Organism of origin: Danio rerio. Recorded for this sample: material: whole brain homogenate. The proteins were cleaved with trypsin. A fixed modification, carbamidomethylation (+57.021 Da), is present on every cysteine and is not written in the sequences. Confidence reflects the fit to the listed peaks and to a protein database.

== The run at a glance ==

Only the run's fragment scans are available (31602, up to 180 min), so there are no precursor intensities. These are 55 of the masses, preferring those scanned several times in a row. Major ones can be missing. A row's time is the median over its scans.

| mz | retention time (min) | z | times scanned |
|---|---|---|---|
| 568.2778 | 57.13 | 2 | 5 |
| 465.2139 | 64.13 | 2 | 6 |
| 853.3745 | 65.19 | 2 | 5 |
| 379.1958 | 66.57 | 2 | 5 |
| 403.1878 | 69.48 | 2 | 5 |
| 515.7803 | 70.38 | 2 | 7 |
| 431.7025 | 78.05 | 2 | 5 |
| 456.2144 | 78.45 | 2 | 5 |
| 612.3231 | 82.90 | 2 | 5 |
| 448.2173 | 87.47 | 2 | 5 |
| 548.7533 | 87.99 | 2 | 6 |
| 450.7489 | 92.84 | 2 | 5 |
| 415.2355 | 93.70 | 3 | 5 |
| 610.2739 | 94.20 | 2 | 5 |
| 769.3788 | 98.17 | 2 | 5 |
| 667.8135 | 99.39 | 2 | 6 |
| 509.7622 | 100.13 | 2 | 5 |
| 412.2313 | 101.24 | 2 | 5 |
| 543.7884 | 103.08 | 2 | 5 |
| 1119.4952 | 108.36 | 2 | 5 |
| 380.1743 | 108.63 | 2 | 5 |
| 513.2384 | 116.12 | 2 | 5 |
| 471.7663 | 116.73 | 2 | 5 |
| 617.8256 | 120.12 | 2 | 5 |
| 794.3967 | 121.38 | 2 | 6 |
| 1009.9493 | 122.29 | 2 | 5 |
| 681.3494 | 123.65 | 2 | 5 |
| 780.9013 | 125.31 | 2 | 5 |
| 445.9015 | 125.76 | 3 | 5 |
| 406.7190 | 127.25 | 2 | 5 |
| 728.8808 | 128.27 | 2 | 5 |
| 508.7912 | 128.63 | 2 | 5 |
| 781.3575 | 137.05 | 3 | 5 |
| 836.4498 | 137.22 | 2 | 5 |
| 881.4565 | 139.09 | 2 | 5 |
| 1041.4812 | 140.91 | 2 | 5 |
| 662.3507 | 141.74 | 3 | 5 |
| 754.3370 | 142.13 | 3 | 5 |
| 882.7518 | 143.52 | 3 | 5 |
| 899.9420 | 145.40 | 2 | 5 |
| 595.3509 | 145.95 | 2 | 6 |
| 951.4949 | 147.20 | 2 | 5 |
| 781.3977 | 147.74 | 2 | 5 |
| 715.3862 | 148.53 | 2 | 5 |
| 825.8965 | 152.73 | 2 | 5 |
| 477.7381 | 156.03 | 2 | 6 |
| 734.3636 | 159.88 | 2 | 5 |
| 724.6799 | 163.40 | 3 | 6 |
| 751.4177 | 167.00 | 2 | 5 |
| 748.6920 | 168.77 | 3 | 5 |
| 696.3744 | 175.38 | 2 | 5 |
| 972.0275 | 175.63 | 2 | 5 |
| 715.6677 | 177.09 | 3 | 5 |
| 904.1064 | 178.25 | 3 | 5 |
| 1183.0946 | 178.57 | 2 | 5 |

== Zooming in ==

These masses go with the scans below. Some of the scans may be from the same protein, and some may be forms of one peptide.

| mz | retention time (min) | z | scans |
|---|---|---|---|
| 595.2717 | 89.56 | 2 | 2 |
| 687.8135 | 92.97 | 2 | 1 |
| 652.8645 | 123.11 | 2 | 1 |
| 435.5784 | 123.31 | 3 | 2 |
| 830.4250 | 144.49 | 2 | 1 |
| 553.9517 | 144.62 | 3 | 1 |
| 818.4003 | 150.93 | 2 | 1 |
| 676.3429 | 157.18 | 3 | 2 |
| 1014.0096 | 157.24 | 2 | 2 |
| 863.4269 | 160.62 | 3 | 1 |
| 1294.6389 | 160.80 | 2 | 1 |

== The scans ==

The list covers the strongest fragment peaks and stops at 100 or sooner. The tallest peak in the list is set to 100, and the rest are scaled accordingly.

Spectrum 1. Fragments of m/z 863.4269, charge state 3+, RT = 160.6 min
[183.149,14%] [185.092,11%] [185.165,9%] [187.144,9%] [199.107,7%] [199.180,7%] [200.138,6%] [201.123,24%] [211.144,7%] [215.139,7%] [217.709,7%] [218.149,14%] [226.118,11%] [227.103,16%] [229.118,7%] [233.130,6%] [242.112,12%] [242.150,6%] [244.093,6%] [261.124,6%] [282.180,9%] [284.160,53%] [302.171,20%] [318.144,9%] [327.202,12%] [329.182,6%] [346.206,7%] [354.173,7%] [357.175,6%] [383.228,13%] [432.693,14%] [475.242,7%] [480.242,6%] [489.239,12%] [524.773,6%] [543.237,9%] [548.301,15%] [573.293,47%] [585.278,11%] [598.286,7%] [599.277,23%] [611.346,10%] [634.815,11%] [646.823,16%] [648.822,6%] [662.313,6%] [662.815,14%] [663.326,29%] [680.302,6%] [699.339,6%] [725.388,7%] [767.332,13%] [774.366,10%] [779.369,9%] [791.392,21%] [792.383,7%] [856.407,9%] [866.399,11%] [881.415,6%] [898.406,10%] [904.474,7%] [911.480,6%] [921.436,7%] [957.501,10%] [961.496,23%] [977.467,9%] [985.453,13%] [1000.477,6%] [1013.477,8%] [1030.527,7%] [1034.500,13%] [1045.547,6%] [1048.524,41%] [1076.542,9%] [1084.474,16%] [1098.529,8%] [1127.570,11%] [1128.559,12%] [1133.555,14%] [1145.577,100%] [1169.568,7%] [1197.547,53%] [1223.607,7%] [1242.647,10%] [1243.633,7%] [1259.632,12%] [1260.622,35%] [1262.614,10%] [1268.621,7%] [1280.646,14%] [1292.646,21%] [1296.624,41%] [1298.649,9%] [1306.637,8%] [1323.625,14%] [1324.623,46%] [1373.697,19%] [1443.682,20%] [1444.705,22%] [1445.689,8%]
Fragment ions: y2 at 218.149, y3 at 346.206, y5 at 548.301, y6 at 663.326, y7 at 791.392, y8 at 904.474, y9 at 961.496, y10 at 1048.524, y10²⁺ at 524.773, y11 at 1145.577, y11²⁺ at 573.293, y12 at 1292.646, y12²⁺ at 646.823, b3 at 318.144, b9 at 898.406, b11 at 1084.474, b12 at 1197.547, b12²⁺ at 599.277, b13 at 1296.624, b13²⁺ at 648.822, b14 at 1443.682, y2-H2O at 200.138, y2-NH3 at 201.123, y3-NH3 at 329.182, y7-NH3 at 774.366, y10-H2O at 1030.527, y11-H2O at 1127.570, y11-NH3 at 1128.559, y13-H2O at 1373.697, a13 at 1268.621, int. PL-CO at 183.149, int. PS at 185.092, int. PL at 211.144, int. PSG at 242.112, int. LQ at 242.150, int. QD at 244.093, int. LQD at 357.175, int. PSGLQD at 598.286
Sequence: YGPLSGGEHGELVFPSGLQDTTQAK
Estimated probability: 99%
Source protein: Tenascin isoform X1 (tncb, A0AC58JH92)

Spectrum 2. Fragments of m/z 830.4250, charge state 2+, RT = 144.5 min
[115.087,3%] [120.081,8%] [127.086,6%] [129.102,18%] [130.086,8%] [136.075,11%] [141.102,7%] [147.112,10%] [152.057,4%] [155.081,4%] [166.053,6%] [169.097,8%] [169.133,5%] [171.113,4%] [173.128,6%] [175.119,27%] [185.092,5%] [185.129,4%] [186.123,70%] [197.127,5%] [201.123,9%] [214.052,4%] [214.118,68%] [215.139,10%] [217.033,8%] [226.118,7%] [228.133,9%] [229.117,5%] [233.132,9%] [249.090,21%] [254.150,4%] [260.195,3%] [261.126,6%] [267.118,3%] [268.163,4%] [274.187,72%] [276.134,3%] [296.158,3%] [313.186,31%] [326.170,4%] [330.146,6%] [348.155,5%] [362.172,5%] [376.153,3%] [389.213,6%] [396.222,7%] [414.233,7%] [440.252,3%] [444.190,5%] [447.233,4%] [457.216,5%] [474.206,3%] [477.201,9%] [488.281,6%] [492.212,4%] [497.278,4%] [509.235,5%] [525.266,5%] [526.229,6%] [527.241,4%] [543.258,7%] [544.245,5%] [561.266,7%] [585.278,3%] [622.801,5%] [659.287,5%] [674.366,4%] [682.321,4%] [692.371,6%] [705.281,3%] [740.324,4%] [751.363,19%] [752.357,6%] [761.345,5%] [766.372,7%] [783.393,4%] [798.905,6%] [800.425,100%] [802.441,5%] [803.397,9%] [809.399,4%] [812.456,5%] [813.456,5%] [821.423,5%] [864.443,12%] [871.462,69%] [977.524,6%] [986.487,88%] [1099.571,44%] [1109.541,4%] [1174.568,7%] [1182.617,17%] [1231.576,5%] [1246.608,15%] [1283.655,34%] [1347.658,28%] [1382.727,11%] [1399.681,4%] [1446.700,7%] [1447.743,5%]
Fragment ions: y1 at 175.119, y2 at 274.187, y3 at 389.213, y4 at 488.281, y7 at 800.425, y8 at 871.462, y9 at 986.487, y10 at 1099.571, y11 at 1246.608, y12 at 1347.658, b2 at 214.118, b3 at 313.186, b4 at 414.233, b5 at 561.266, y7-NH3 at 783.393, y12-CH4SO at 1283.655, y13-CH4SO at 1382.727, b3-NH3 at 296.158, b4-H2O at 396.222, b5-H2O at 543.258, b5-NH3 at 544.245, a2 at 186.123, p-H2O²⁺ at 821.423, int. AP-CO at 141.102, int. AP at 169.097, int. VT-CO at 173.128, int. PS at 185.092, int. VT at 201.123, int. QV at 228.133, int. ID at 229.117, int. M[Oxidation]I-CO at 233.132, int. TM[Oxidation] at 249.090, int. M[Oxidation]I at 261.126, int. VTM[Oxidation]-H2O at 330.146, int. VTM[Oxidation] at 348.155, int. TM[Oxidation]I at 362.172, int. M[Oxidation]ID at 376.153, int. TM[Oxidation]ID at 477.201, int. PSQVD at 527.241
Sequence: NVVTM[Oxidation]IDAPSQVDVR
Estimated probability: 99%
Source protein: Tenascin isoform X1 (tncb, A0AC58JH92)

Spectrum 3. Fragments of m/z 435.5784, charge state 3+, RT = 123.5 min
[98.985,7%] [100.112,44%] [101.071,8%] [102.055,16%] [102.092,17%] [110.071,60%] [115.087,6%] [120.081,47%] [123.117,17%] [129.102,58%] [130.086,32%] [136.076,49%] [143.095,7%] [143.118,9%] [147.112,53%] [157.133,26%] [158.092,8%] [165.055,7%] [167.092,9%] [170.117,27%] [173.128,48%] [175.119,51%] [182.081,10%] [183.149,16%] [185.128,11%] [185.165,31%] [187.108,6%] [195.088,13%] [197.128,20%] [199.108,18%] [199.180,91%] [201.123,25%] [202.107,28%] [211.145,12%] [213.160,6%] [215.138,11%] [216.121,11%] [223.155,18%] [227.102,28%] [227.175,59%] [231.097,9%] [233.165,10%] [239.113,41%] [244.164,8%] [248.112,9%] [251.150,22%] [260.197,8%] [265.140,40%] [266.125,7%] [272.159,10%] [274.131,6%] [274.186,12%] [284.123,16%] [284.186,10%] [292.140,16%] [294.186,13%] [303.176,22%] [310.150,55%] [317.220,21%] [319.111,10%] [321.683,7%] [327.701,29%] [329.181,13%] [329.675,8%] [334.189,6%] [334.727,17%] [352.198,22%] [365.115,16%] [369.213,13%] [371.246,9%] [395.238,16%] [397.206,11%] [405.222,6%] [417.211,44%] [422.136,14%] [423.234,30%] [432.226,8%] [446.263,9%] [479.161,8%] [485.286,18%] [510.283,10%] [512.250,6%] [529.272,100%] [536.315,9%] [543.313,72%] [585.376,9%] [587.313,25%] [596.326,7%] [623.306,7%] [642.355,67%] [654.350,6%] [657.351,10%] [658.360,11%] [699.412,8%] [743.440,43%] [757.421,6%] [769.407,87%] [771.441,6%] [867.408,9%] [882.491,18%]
Fragment ions: y1 at 147.112, y2 at 260.197, y3 at 317.220, y4 at 446.263, y5 at 543.313, y5²⁺ at 272.159, y7 at 769.407, y8 at 882.491, y9²⁺ at 510.283, y11²⁺ at 596.326, b2 at 185.128, b4 at 423.234, b5 at 536.315, y1-H2O at 129.102, y1-NH3 at 130.086, y6-H2O at 654.350, y11-H2O²⁺ at 587.313, b4-H2O at 405.222, a2 at 157.133, a4 at 395.238, int. PEG at 284.123, int. ATH-H2O at 292.140, int. ATH at 310.150, int. THL-H2O at 334.189, int. THL at 352.198, int. PEGL at 397.206, int. PEPEGL at 623.306, imm(E) at 102.055, imm(H) at 110.071
Sequence: IATHLPEPEGLK
Estimated probability: 99%
Source protein: Tenascin isoform X1 (tncb, A0AC58JH92)

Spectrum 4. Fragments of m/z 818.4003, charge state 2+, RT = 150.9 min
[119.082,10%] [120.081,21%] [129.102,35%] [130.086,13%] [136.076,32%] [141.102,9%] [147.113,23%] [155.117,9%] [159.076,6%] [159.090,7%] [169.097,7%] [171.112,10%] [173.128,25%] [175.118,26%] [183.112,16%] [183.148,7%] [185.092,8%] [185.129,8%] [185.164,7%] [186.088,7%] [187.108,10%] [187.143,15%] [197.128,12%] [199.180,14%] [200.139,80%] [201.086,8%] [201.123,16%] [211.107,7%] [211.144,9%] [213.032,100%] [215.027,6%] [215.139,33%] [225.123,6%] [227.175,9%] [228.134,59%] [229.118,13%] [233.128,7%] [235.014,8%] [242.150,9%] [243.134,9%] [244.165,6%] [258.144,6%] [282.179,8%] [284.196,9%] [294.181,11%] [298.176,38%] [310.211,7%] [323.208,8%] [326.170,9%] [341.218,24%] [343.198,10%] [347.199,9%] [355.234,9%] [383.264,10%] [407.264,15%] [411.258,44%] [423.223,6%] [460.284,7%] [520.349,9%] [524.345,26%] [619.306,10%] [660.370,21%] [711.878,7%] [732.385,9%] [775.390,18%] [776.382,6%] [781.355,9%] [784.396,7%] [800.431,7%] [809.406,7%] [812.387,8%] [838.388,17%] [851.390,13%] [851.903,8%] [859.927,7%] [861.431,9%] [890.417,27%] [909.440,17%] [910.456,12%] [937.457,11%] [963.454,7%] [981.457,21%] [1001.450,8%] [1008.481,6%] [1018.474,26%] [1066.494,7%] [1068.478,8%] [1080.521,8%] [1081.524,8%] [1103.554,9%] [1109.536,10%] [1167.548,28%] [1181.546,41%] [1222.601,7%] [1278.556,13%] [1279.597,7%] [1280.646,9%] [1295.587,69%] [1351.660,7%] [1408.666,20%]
Fragment ions: nothing assigned
Sequence: none found

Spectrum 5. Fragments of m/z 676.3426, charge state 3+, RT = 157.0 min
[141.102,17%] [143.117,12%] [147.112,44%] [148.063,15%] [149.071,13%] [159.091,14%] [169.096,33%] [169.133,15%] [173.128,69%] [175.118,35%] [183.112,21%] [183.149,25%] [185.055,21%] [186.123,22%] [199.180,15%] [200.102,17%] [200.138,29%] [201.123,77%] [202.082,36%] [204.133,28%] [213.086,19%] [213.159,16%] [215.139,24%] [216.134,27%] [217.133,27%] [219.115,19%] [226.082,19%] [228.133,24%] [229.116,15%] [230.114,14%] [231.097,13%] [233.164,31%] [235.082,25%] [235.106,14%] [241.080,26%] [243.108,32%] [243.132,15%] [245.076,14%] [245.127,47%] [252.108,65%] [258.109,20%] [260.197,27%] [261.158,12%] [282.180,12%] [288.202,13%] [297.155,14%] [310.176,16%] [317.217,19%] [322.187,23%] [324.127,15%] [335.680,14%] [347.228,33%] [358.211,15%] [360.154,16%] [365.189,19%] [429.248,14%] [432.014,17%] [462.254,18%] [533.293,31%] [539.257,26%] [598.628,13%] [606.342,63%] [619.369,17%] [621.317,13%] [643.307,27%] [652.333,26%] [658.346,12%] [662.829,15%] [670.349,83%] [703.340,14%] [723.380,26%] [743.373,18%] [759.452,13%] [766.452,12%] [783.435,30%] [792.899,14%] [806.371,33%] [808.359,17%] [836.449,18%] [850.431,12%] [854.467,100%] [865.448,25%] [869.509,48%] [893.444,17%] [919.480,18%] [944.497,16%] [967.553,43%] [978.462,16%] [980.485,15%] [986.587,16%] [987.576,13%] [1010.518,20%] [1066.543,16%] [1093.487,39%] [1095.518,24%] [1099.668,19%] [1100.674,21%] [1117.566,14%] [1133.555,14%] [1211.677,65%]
Fragment ions: y2 at 260.197, y3 at 347.228, y4 at 462.254, y5 at 533.293, y6 at 670.349, y6²⁺ at 335.680, y7 at 783.435, y8 at 854.467, y9 at 967.553, y11 at 1211.677, y11²⁺ at 606.342, y14²⁺ at 792.899, b2 at 201.123, y6-H2O at 652.333, b2-H2O at 183.112, b3-H2O at 297.155, a2 at 173.128, int. AIH at 322.187, int. HAD at 324.127, int. PFI at 358.211, int. DPF at 360.154, int. PFIA at 429.248
Sequence: ISNQEEDPFIAIHADSKL
Estimated probability: 99%
Source protein: Alpha-amylase (amy2a, Q6P5J0)

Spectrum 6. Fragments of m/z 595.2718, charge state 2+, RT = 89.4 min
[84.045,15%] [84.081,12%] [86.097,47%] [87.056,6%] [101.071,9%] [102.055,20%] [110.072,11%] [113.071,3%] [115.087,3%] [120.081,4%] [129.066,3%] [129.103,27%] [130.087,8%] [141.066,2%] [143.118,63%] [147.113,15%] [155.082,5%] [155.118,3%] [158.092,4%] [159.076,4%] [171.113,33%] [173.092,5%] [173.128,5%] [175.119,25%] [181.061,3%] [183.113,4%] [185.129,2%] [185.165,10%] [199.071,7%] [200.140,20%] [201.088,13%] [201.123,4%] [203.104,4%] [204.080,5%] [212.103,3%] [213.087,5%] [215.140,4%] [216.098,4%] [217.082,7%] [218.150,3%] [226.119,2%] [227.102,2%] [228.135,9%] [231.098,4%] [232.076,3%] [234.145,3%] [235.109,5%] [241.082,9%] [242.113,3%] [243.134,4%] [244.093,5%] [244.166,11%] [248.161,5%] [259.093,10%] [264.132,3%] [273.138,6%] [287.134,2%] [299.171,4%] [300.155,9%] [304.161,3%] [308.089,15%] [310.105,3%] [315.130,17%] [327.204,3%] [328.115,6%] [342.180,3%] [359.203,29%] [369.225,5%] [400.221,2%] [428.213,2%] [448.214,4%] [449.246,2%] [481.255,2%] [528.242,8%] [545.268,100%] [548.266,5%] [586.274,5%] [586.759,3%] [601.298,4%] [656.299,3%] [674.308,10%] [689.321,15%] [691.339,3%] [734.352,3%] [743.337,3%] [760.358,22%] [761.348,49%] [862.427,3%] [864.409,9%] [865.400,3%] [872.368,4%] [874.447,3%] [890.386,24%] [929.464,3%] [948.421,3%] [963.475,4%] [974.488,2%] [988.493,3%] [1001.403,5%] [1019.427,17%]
Fragment ions: y1 at 175.119, y2 at 304.161, y4 at 448.214, y5 at 545.268, y5²⁺ at 273.138, y6 at 674.308, y7 at 761.348, y8 at 890.386, y9 at 1019.427, b2 at 171.113, b3 at 300.155, y1-NH3 at 158.092, y2-NH3 at 287.134, y5-NH3 at 528.242, y5-H2O²⁺ at 264.132, y6-H2O at 656.299, y7-H2O at 743.337, y8-H2O at 872.368, y9-H2O at 1001.403, a2 at 143.118, p-H2O²⁺ at 586.274, p-NH3²⁺ at 586.759, int. PG at 155.082, int. ES-H2O at 199.071, int. LE-CO at 215.140, int. ES at 217.082, int. EP at 227.102, int. EE-CO at 231.098, int. EE-H2O at 241.082, int. PGS at 242.113, int. LE at 243.134, int. EE at 259.093, imm(E-H2O) at 84.045, imm(L/I) at 86.097, imm(E) at 102.055
Sequence: GLEESEPGSER
Estimated probability: 99%
Source protein: Tenascin isoform X1 (tncb, A0AC58JH92)

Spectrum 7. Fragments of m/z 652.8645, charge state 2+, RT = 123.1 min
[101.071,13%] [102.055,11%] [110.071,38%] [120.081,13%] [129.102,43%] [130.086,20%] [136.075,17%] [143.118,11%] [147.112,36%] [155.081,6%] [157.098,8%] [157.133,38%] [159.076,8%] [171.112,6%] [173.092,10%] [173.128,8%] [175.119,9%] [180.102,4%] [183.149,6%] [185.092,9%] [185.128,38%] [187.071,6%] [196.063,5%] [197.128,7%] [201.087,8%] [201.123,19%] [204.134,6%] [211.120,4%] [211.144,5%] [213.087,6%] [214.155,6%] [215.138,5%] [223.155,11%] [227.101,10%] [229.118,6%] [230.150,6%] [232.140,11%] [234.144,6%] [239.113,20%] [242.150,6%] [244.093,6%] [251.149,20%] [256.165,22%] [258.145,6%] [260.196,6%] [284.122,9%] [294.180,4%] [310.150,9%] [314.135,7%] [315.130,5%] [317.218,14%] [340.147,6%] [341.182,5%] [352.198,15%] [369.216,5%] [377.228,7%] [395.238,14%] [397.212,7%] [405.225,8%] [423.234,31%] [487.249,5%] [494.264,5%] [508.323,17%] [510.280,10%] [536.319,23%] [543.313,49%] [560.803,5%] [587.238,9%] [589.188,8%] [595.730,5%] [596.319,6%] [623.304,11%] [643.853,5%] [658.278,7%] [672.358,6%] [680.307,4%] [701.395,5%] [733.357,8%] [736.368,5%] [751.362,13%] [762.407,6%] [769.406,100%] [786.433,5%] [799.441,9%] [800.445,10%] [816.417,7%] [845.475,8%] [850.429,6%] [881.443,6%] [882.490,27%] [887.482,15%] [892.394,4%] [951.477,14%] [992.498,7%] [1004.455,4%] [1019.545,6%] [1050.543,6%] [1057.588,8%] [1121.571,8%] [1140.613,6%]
The same neutral mass as scan 3, at another charge and at about the same time. The peaks in common include scan 3's y1, y2, y3, y5, y7, y8, y9²⁺ and y11²⁺.
Fragment ions: y1 at 147.112, y2 at 260.196, y3 at 317.218, y5 at 543.313, y6 at 672.358, y7 at 769.406, y8 at 882.490, y9 at 1019.545, y9²⁺ at 510.280, y10²⁺ at 560.803, y11²⁺ at 596.319, b2 at 185.128, b4 at 423.234, b5 at 536.319, b7 at 762.407, y1-H2O at 129.102, y1-NH3 at 130.086, b4-H2O at 405.225, a2 at 157.133, a4 at 395.238, a5 at 508.323, p-H2O²⁺ at 643.853, int. GL-CO at 143.118, int. AT-H2O at 155.081, int. EG-CO at 159.076, int. GL at 171.112, int. AT at 173.092, int. LP-CO at 183.149, int. EG at 187.071, int. TH-CO at 211.120, int. LP at 211.144, int. HL-CO at 223.155, int. PE at 227.101, int. TH at 239.113, int. HL at 251.149, int. PEG at 284.122, int. ATH at 310.150, int. THL at 352.198, int. PEPEGL at 623.304, imm(E) at 102.055, imm(H) at 110.071
Sequence: IATHLPEPEGLK
Estimated probability: 99%
Source protein: Tenascin isoform X1 (tncb, A0AC58JH92)

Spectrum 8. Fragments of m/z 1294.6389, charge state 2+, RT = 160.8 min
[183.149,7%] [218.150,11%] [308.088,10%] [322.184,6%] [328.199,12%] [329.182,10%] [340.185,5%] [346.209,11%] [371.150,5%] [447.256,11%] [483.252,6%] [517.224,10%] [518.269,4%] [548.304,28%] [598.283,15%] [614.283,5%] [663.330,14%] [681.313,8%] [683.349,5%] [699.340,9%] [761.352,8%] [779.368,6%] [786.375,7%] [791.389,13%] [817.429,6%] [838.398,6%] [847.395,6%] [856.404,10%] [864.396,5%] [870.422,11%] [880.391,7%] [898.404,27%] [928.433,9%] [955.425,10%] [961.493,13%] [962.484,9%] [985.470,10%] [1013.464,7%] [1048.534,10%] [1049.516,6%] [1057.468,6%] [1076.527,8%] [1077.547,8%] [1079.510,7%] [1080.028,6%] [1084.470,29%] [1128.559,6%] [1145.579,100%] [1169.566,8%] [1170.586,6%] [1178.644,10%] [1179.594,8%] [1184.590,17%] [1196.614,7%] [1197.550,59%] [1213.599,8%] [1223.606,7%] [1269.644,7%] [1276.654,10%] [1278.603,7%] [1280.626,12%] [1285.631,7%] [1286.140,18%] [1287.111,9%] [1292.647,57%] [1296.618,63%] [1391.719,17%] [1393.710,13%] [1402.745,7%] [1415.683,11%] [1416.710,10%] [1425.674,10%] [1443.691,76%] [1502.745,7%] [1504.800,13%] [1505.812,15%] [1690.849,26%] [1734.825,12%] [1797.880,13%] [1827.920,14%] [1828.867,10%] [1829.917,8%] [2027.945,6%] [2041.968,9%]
Same neutral mass as scan 1, in a different charge state and at about the same time. Recurring here: that scan's y3, y5, y6, y7, y9, y10, y11 and y12.
Fragment ions: y2 at 218.150, y3 at 346.209, y4 at 447.256, y5 at 548.304, y6 at 663.330, y7 at 791.389, y9 at 961.493, y10 at 1048.534, y11 at 1145.579, y12 at 1292.647, y13 at 1391.719, y14 at 1504.800, y15²⁺ at 817.429, y16 at 1690.849, y17 at 1827.920, y23²⁺ at 1184.590, b8 at 761.352, b9 at 898.404, b10 at 955.425, b11 at 1084.470, b12 at 1197.550, b13 at 1296.618, b14 at 1443.691, b18 at 1797.880, y3-H2O at 328.199, y3-NH3 at 329.182, y11-NH3 at 1128.559, b9-H2O at 880.391, b13-H2O at 1278.603, b14-H2O at 1425.674, p-H2O²⁺ at 1285.631, int. PSGLQ at 483.252, int. PSGLQD at 598.283, p-H2O²⁺ M+1 at 1286.140, y14 M+1 at 1505.812
Sequence: YGPLSGGEHGELVFPSGLQDTTQAK
Estimated probability: 99%
Source protein: Tenascin isoform X1 (tncb, A0AC58JH92)

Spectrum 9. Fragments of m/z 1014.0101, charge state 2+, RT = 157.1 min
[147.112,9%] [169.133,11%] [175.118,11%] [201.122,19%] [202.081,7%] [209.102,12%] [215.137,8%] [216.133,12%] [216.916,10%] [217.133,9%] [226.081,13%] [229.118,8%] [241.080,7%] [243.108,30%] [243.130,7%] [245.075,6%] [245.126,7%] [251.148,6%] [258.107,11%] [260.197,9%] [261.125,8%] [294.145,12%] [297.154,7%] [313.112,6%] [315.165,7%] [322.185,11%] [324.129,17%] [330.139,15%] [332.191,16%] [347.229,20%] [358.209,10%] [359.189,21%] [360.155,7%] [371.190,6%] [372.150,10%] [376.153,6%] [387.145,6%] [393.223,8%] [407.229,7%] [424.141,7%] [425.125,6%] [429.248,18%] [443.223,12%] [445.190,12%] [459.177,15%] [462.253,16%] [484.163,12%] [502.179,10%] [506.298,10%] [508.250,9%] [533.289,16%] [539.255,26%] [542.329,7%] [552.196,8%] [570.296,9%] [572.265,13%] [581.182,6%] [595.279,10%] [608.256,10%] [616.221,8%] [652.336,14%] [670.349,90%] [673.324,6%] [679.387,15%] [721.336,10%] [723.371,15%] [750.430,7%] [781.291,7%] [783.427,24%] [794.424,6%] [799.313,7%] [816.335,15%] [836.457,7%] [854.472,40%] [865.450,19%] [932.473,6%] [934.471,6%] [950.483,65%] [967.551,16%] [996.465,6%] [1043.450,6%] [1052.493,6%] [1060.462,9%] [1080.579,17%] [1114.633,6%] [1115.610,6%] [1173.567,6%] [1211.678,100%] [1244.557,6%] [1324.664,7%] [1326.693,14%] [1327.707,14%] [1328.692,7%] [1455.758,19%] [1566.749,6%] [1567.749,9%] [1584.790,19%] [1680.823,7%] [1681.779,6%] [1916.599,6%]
The same neutral mass as scan 5, in a different charge state and at about the same time. Recurring here: that scan's y3, y4, y5, y6, y7, y8, y9 and y11.
Fragment ions: y2 at 260.197, y3 at 347.229, y4 at 462.253, y5 at 533.289, y6 at 670.349, y7 at 783.427, y8 at 854.472, y9 at 967.551, y10 at 1114.633, y11 at 1211.678, y12 at 1326.693, y13 at 1455.758, y14 at 1584.790, b2 at 201.122, b3 at 315.165, b4 at 443.223, b5 at 572.265, b7 at 816.335, b9 at 1060.462, b11 at 1244.557, y6-H2O at 652.336, y8-H2O at 836.457, y14-H2O at 1566.749, y14-NH3 at 1567.749, b3-H2O at 297.154, b7-NH3 at 799.313, int. SN at 202.081, int. HA at 209.102, int. SK at 216.133, int. PF-CO at 217.133, int. NQ at 243.108, int. ED at 245.075, int. PF at 245.126, int. IH at 251.148, int. QE at 258.107, int. AIH at 322.185, int. HAD at 324.129, int. SNQ at 330.139, int. PFI at 358.209, int. DPF at 360.155, int. NQE at 372.150, int. AIHA at 393.223, int. PFIA at 429.248, int. QEED at 502.179, int. PFIAI at 542.329, int. PFIAIH at 679.387, y12 M+1 at 1327.707
Sequence: ISNQEEDPFIAIHADSKL
Estimated probability: 99%
Source protein: Alpha-amylase (amy2a, Q6P5J0)

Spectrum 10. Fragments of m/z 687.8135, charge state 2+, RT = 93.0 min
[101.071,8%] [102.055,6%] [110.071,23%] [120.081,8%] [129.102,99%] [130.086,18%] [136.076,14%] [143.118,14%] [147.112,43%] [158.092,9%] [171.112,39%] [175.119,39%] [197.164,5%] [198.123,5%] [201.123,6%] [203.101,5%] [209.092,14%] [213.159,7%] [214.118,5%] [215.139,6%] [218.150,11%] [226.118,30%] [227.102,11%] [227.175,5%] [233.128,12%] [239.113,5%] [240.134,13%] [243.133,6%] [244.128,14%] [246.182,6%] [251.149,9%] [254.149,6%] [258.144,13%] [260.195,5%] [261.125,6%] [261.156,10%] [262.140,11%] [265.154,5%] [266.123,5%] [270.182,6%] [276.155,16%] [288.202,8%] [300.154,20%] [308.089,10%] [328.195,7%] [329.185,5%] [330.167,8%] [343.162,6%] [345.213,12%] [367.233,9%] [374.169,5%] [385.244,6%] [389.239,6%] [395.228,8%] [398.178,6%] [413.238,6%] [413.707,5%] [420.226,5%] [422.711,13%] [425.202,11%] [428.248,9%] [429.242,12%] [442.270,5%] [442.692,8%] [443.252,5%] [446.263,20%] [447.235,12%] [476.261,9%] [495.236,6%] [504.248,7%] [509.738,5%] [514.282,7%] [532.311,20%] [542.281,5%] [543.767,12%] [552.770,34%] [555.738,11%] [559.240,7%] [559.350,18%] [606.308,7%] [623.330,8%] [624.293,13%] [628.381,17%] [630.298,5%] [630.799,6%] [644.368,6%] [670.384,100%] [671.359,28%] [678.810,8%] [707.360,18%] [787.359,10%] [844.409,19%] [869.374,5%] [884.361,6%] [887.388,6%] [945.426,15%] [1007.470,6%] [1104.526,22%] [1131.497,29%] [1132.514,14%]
Fragment ions: y1 at 147.112, y2 at 262.140, y3 at 425.202, y5 at 624.293, y6 at 787.359, y8 at 945.426, y10 at 1131.497, y11²⁺ at 630.298, b2 at 244.128, y1-H2O at 129.102, y1-NH3 at 130.086, b2-H2O at 226.118, b2-NH3 at 227.102, p-H2O²⁺ at 678.810, imm(Q) at 101.071, imm(E) at 102.055, imm(Y) at 136.076, y11²⁺ M+1 at 630.799
Sequence: DKGESAYAQYDK
Estimated probability: 99%
Source protein: Tenascin isoform X1 (tncb, A0AC58JH92)

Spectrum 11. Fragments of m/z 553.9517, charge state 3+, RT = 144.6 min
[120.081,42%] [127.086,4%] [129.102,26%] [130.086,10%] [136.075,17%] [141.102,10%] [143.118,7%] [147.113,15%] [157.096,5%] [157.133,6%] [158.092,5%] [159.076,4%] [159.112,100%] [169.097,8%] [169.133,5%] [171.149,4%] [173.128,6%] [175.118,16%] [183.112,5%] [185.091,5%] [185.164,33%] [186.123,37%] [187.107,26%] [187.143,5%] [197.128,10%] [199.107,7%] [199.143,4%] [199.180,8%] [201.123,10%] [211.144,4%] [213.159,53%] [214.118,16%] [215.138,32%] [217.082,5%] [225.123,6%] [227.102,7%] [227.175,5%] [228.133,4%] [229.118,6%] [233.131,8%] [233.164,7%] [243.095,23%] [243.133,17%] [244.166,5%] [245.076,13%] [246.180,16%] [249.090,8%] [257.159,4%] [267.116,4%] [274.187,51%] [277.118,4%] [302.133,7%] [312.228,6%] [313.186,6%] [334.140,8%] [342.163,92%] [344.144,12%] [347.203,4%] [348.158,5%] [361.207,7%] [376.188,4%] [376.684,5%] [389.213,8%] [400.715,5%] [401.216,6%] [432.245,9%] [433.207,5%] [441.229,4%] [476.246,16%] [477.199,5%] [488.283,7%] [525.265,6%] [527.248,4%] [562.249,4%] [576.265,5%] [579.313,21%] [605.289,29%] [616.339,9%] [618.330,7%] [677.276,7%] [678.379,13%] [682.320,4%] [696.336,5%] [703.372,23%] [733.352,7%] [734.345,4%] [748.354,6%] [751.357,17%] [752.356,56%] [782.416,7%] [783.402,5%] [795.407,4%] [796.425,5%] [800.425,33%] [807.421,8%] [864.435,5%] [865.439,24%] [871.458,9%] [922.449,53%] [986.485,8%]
Same neutral mass as scan 2, at another charge and at about the same time. The peaks in common include scan 2's b3, y1, y2, y3, y4, y7, y8 and y9.
Fragment ions: y1 at 175.118, y2 at 274.187, y3 at 389.213, y4 at 488.283, y5 at 616.339, y6 at 703.372, y7 at 800.425, y7²⁺ at 400.715, y8 at 871.458, y9 at 986.485, b2 at 214.118, b3 at 313.186, y1-NH3 at 158.092, y2-NH3 at 257.159, y7-H2O at 782.416, y7-NH3 at 783.402, a2 at 186.123
Sequence: NVVTM[Oxidation]IDAPSQVDVR
Estimated probability: 99%
Source protein: Tenascin isoform X1 (tncb, A0AC58JH92)
Probable co-eluting peptide: SVDEVFADVK, 2+, precursor 554.78. Ions: y1 at 147.113, b2 at 187.107, y2 at 246.180, b3 at 302.133, y3 at 361.207, y4 at 432.245, y5 at 579.313, y6 at 678.379, b7 at 748.354, y7 at 807.421, y8 at 922.449

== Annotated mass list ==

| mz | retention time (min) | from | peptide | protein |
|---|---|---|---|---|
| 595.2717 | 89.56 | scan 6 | GLEESEPGSER | tncb |
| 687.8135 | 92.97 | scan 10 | DKGESAYAQYDK | tncb |
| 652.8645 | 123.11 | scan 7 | IATHLPEPEGLK | tncb |
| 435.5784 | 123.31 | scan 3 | IATHLPEPEGLK | tncb |
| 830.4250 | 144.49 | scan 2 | NVVTM[Oxidation]IDAPSQVDVR | tncb |
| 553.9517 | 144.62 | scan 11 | NVVTM[Oxidation]IDAPSQVDVR | tncb |
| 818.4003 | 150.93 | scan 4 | unlabelled | - |
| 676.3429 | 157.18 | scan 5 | ISNQEEDPFIAIHADSKL | amy2a |
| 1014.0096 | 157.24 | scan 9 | ISNQEEDPFIAIHADSKL | amy2a |
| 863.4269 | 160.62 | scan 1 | YGPLSGGEHGELVFPSGLQDTTQAK | tncb |
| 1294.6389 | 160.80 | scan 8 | YGPLSGGEHGELVFPSGLQDTTQAK | tncb |

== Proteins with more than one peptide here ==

- Scans 1, 2, 3, 6, 7, 8, 10 and 11: 5 peptides of Tenascin isoform X1 (tncb, A0AC58JH92). These scans cover residues 773-784, 862-876, 991-1015, 1394-1404 and 1688-1699 of its 1811 residues.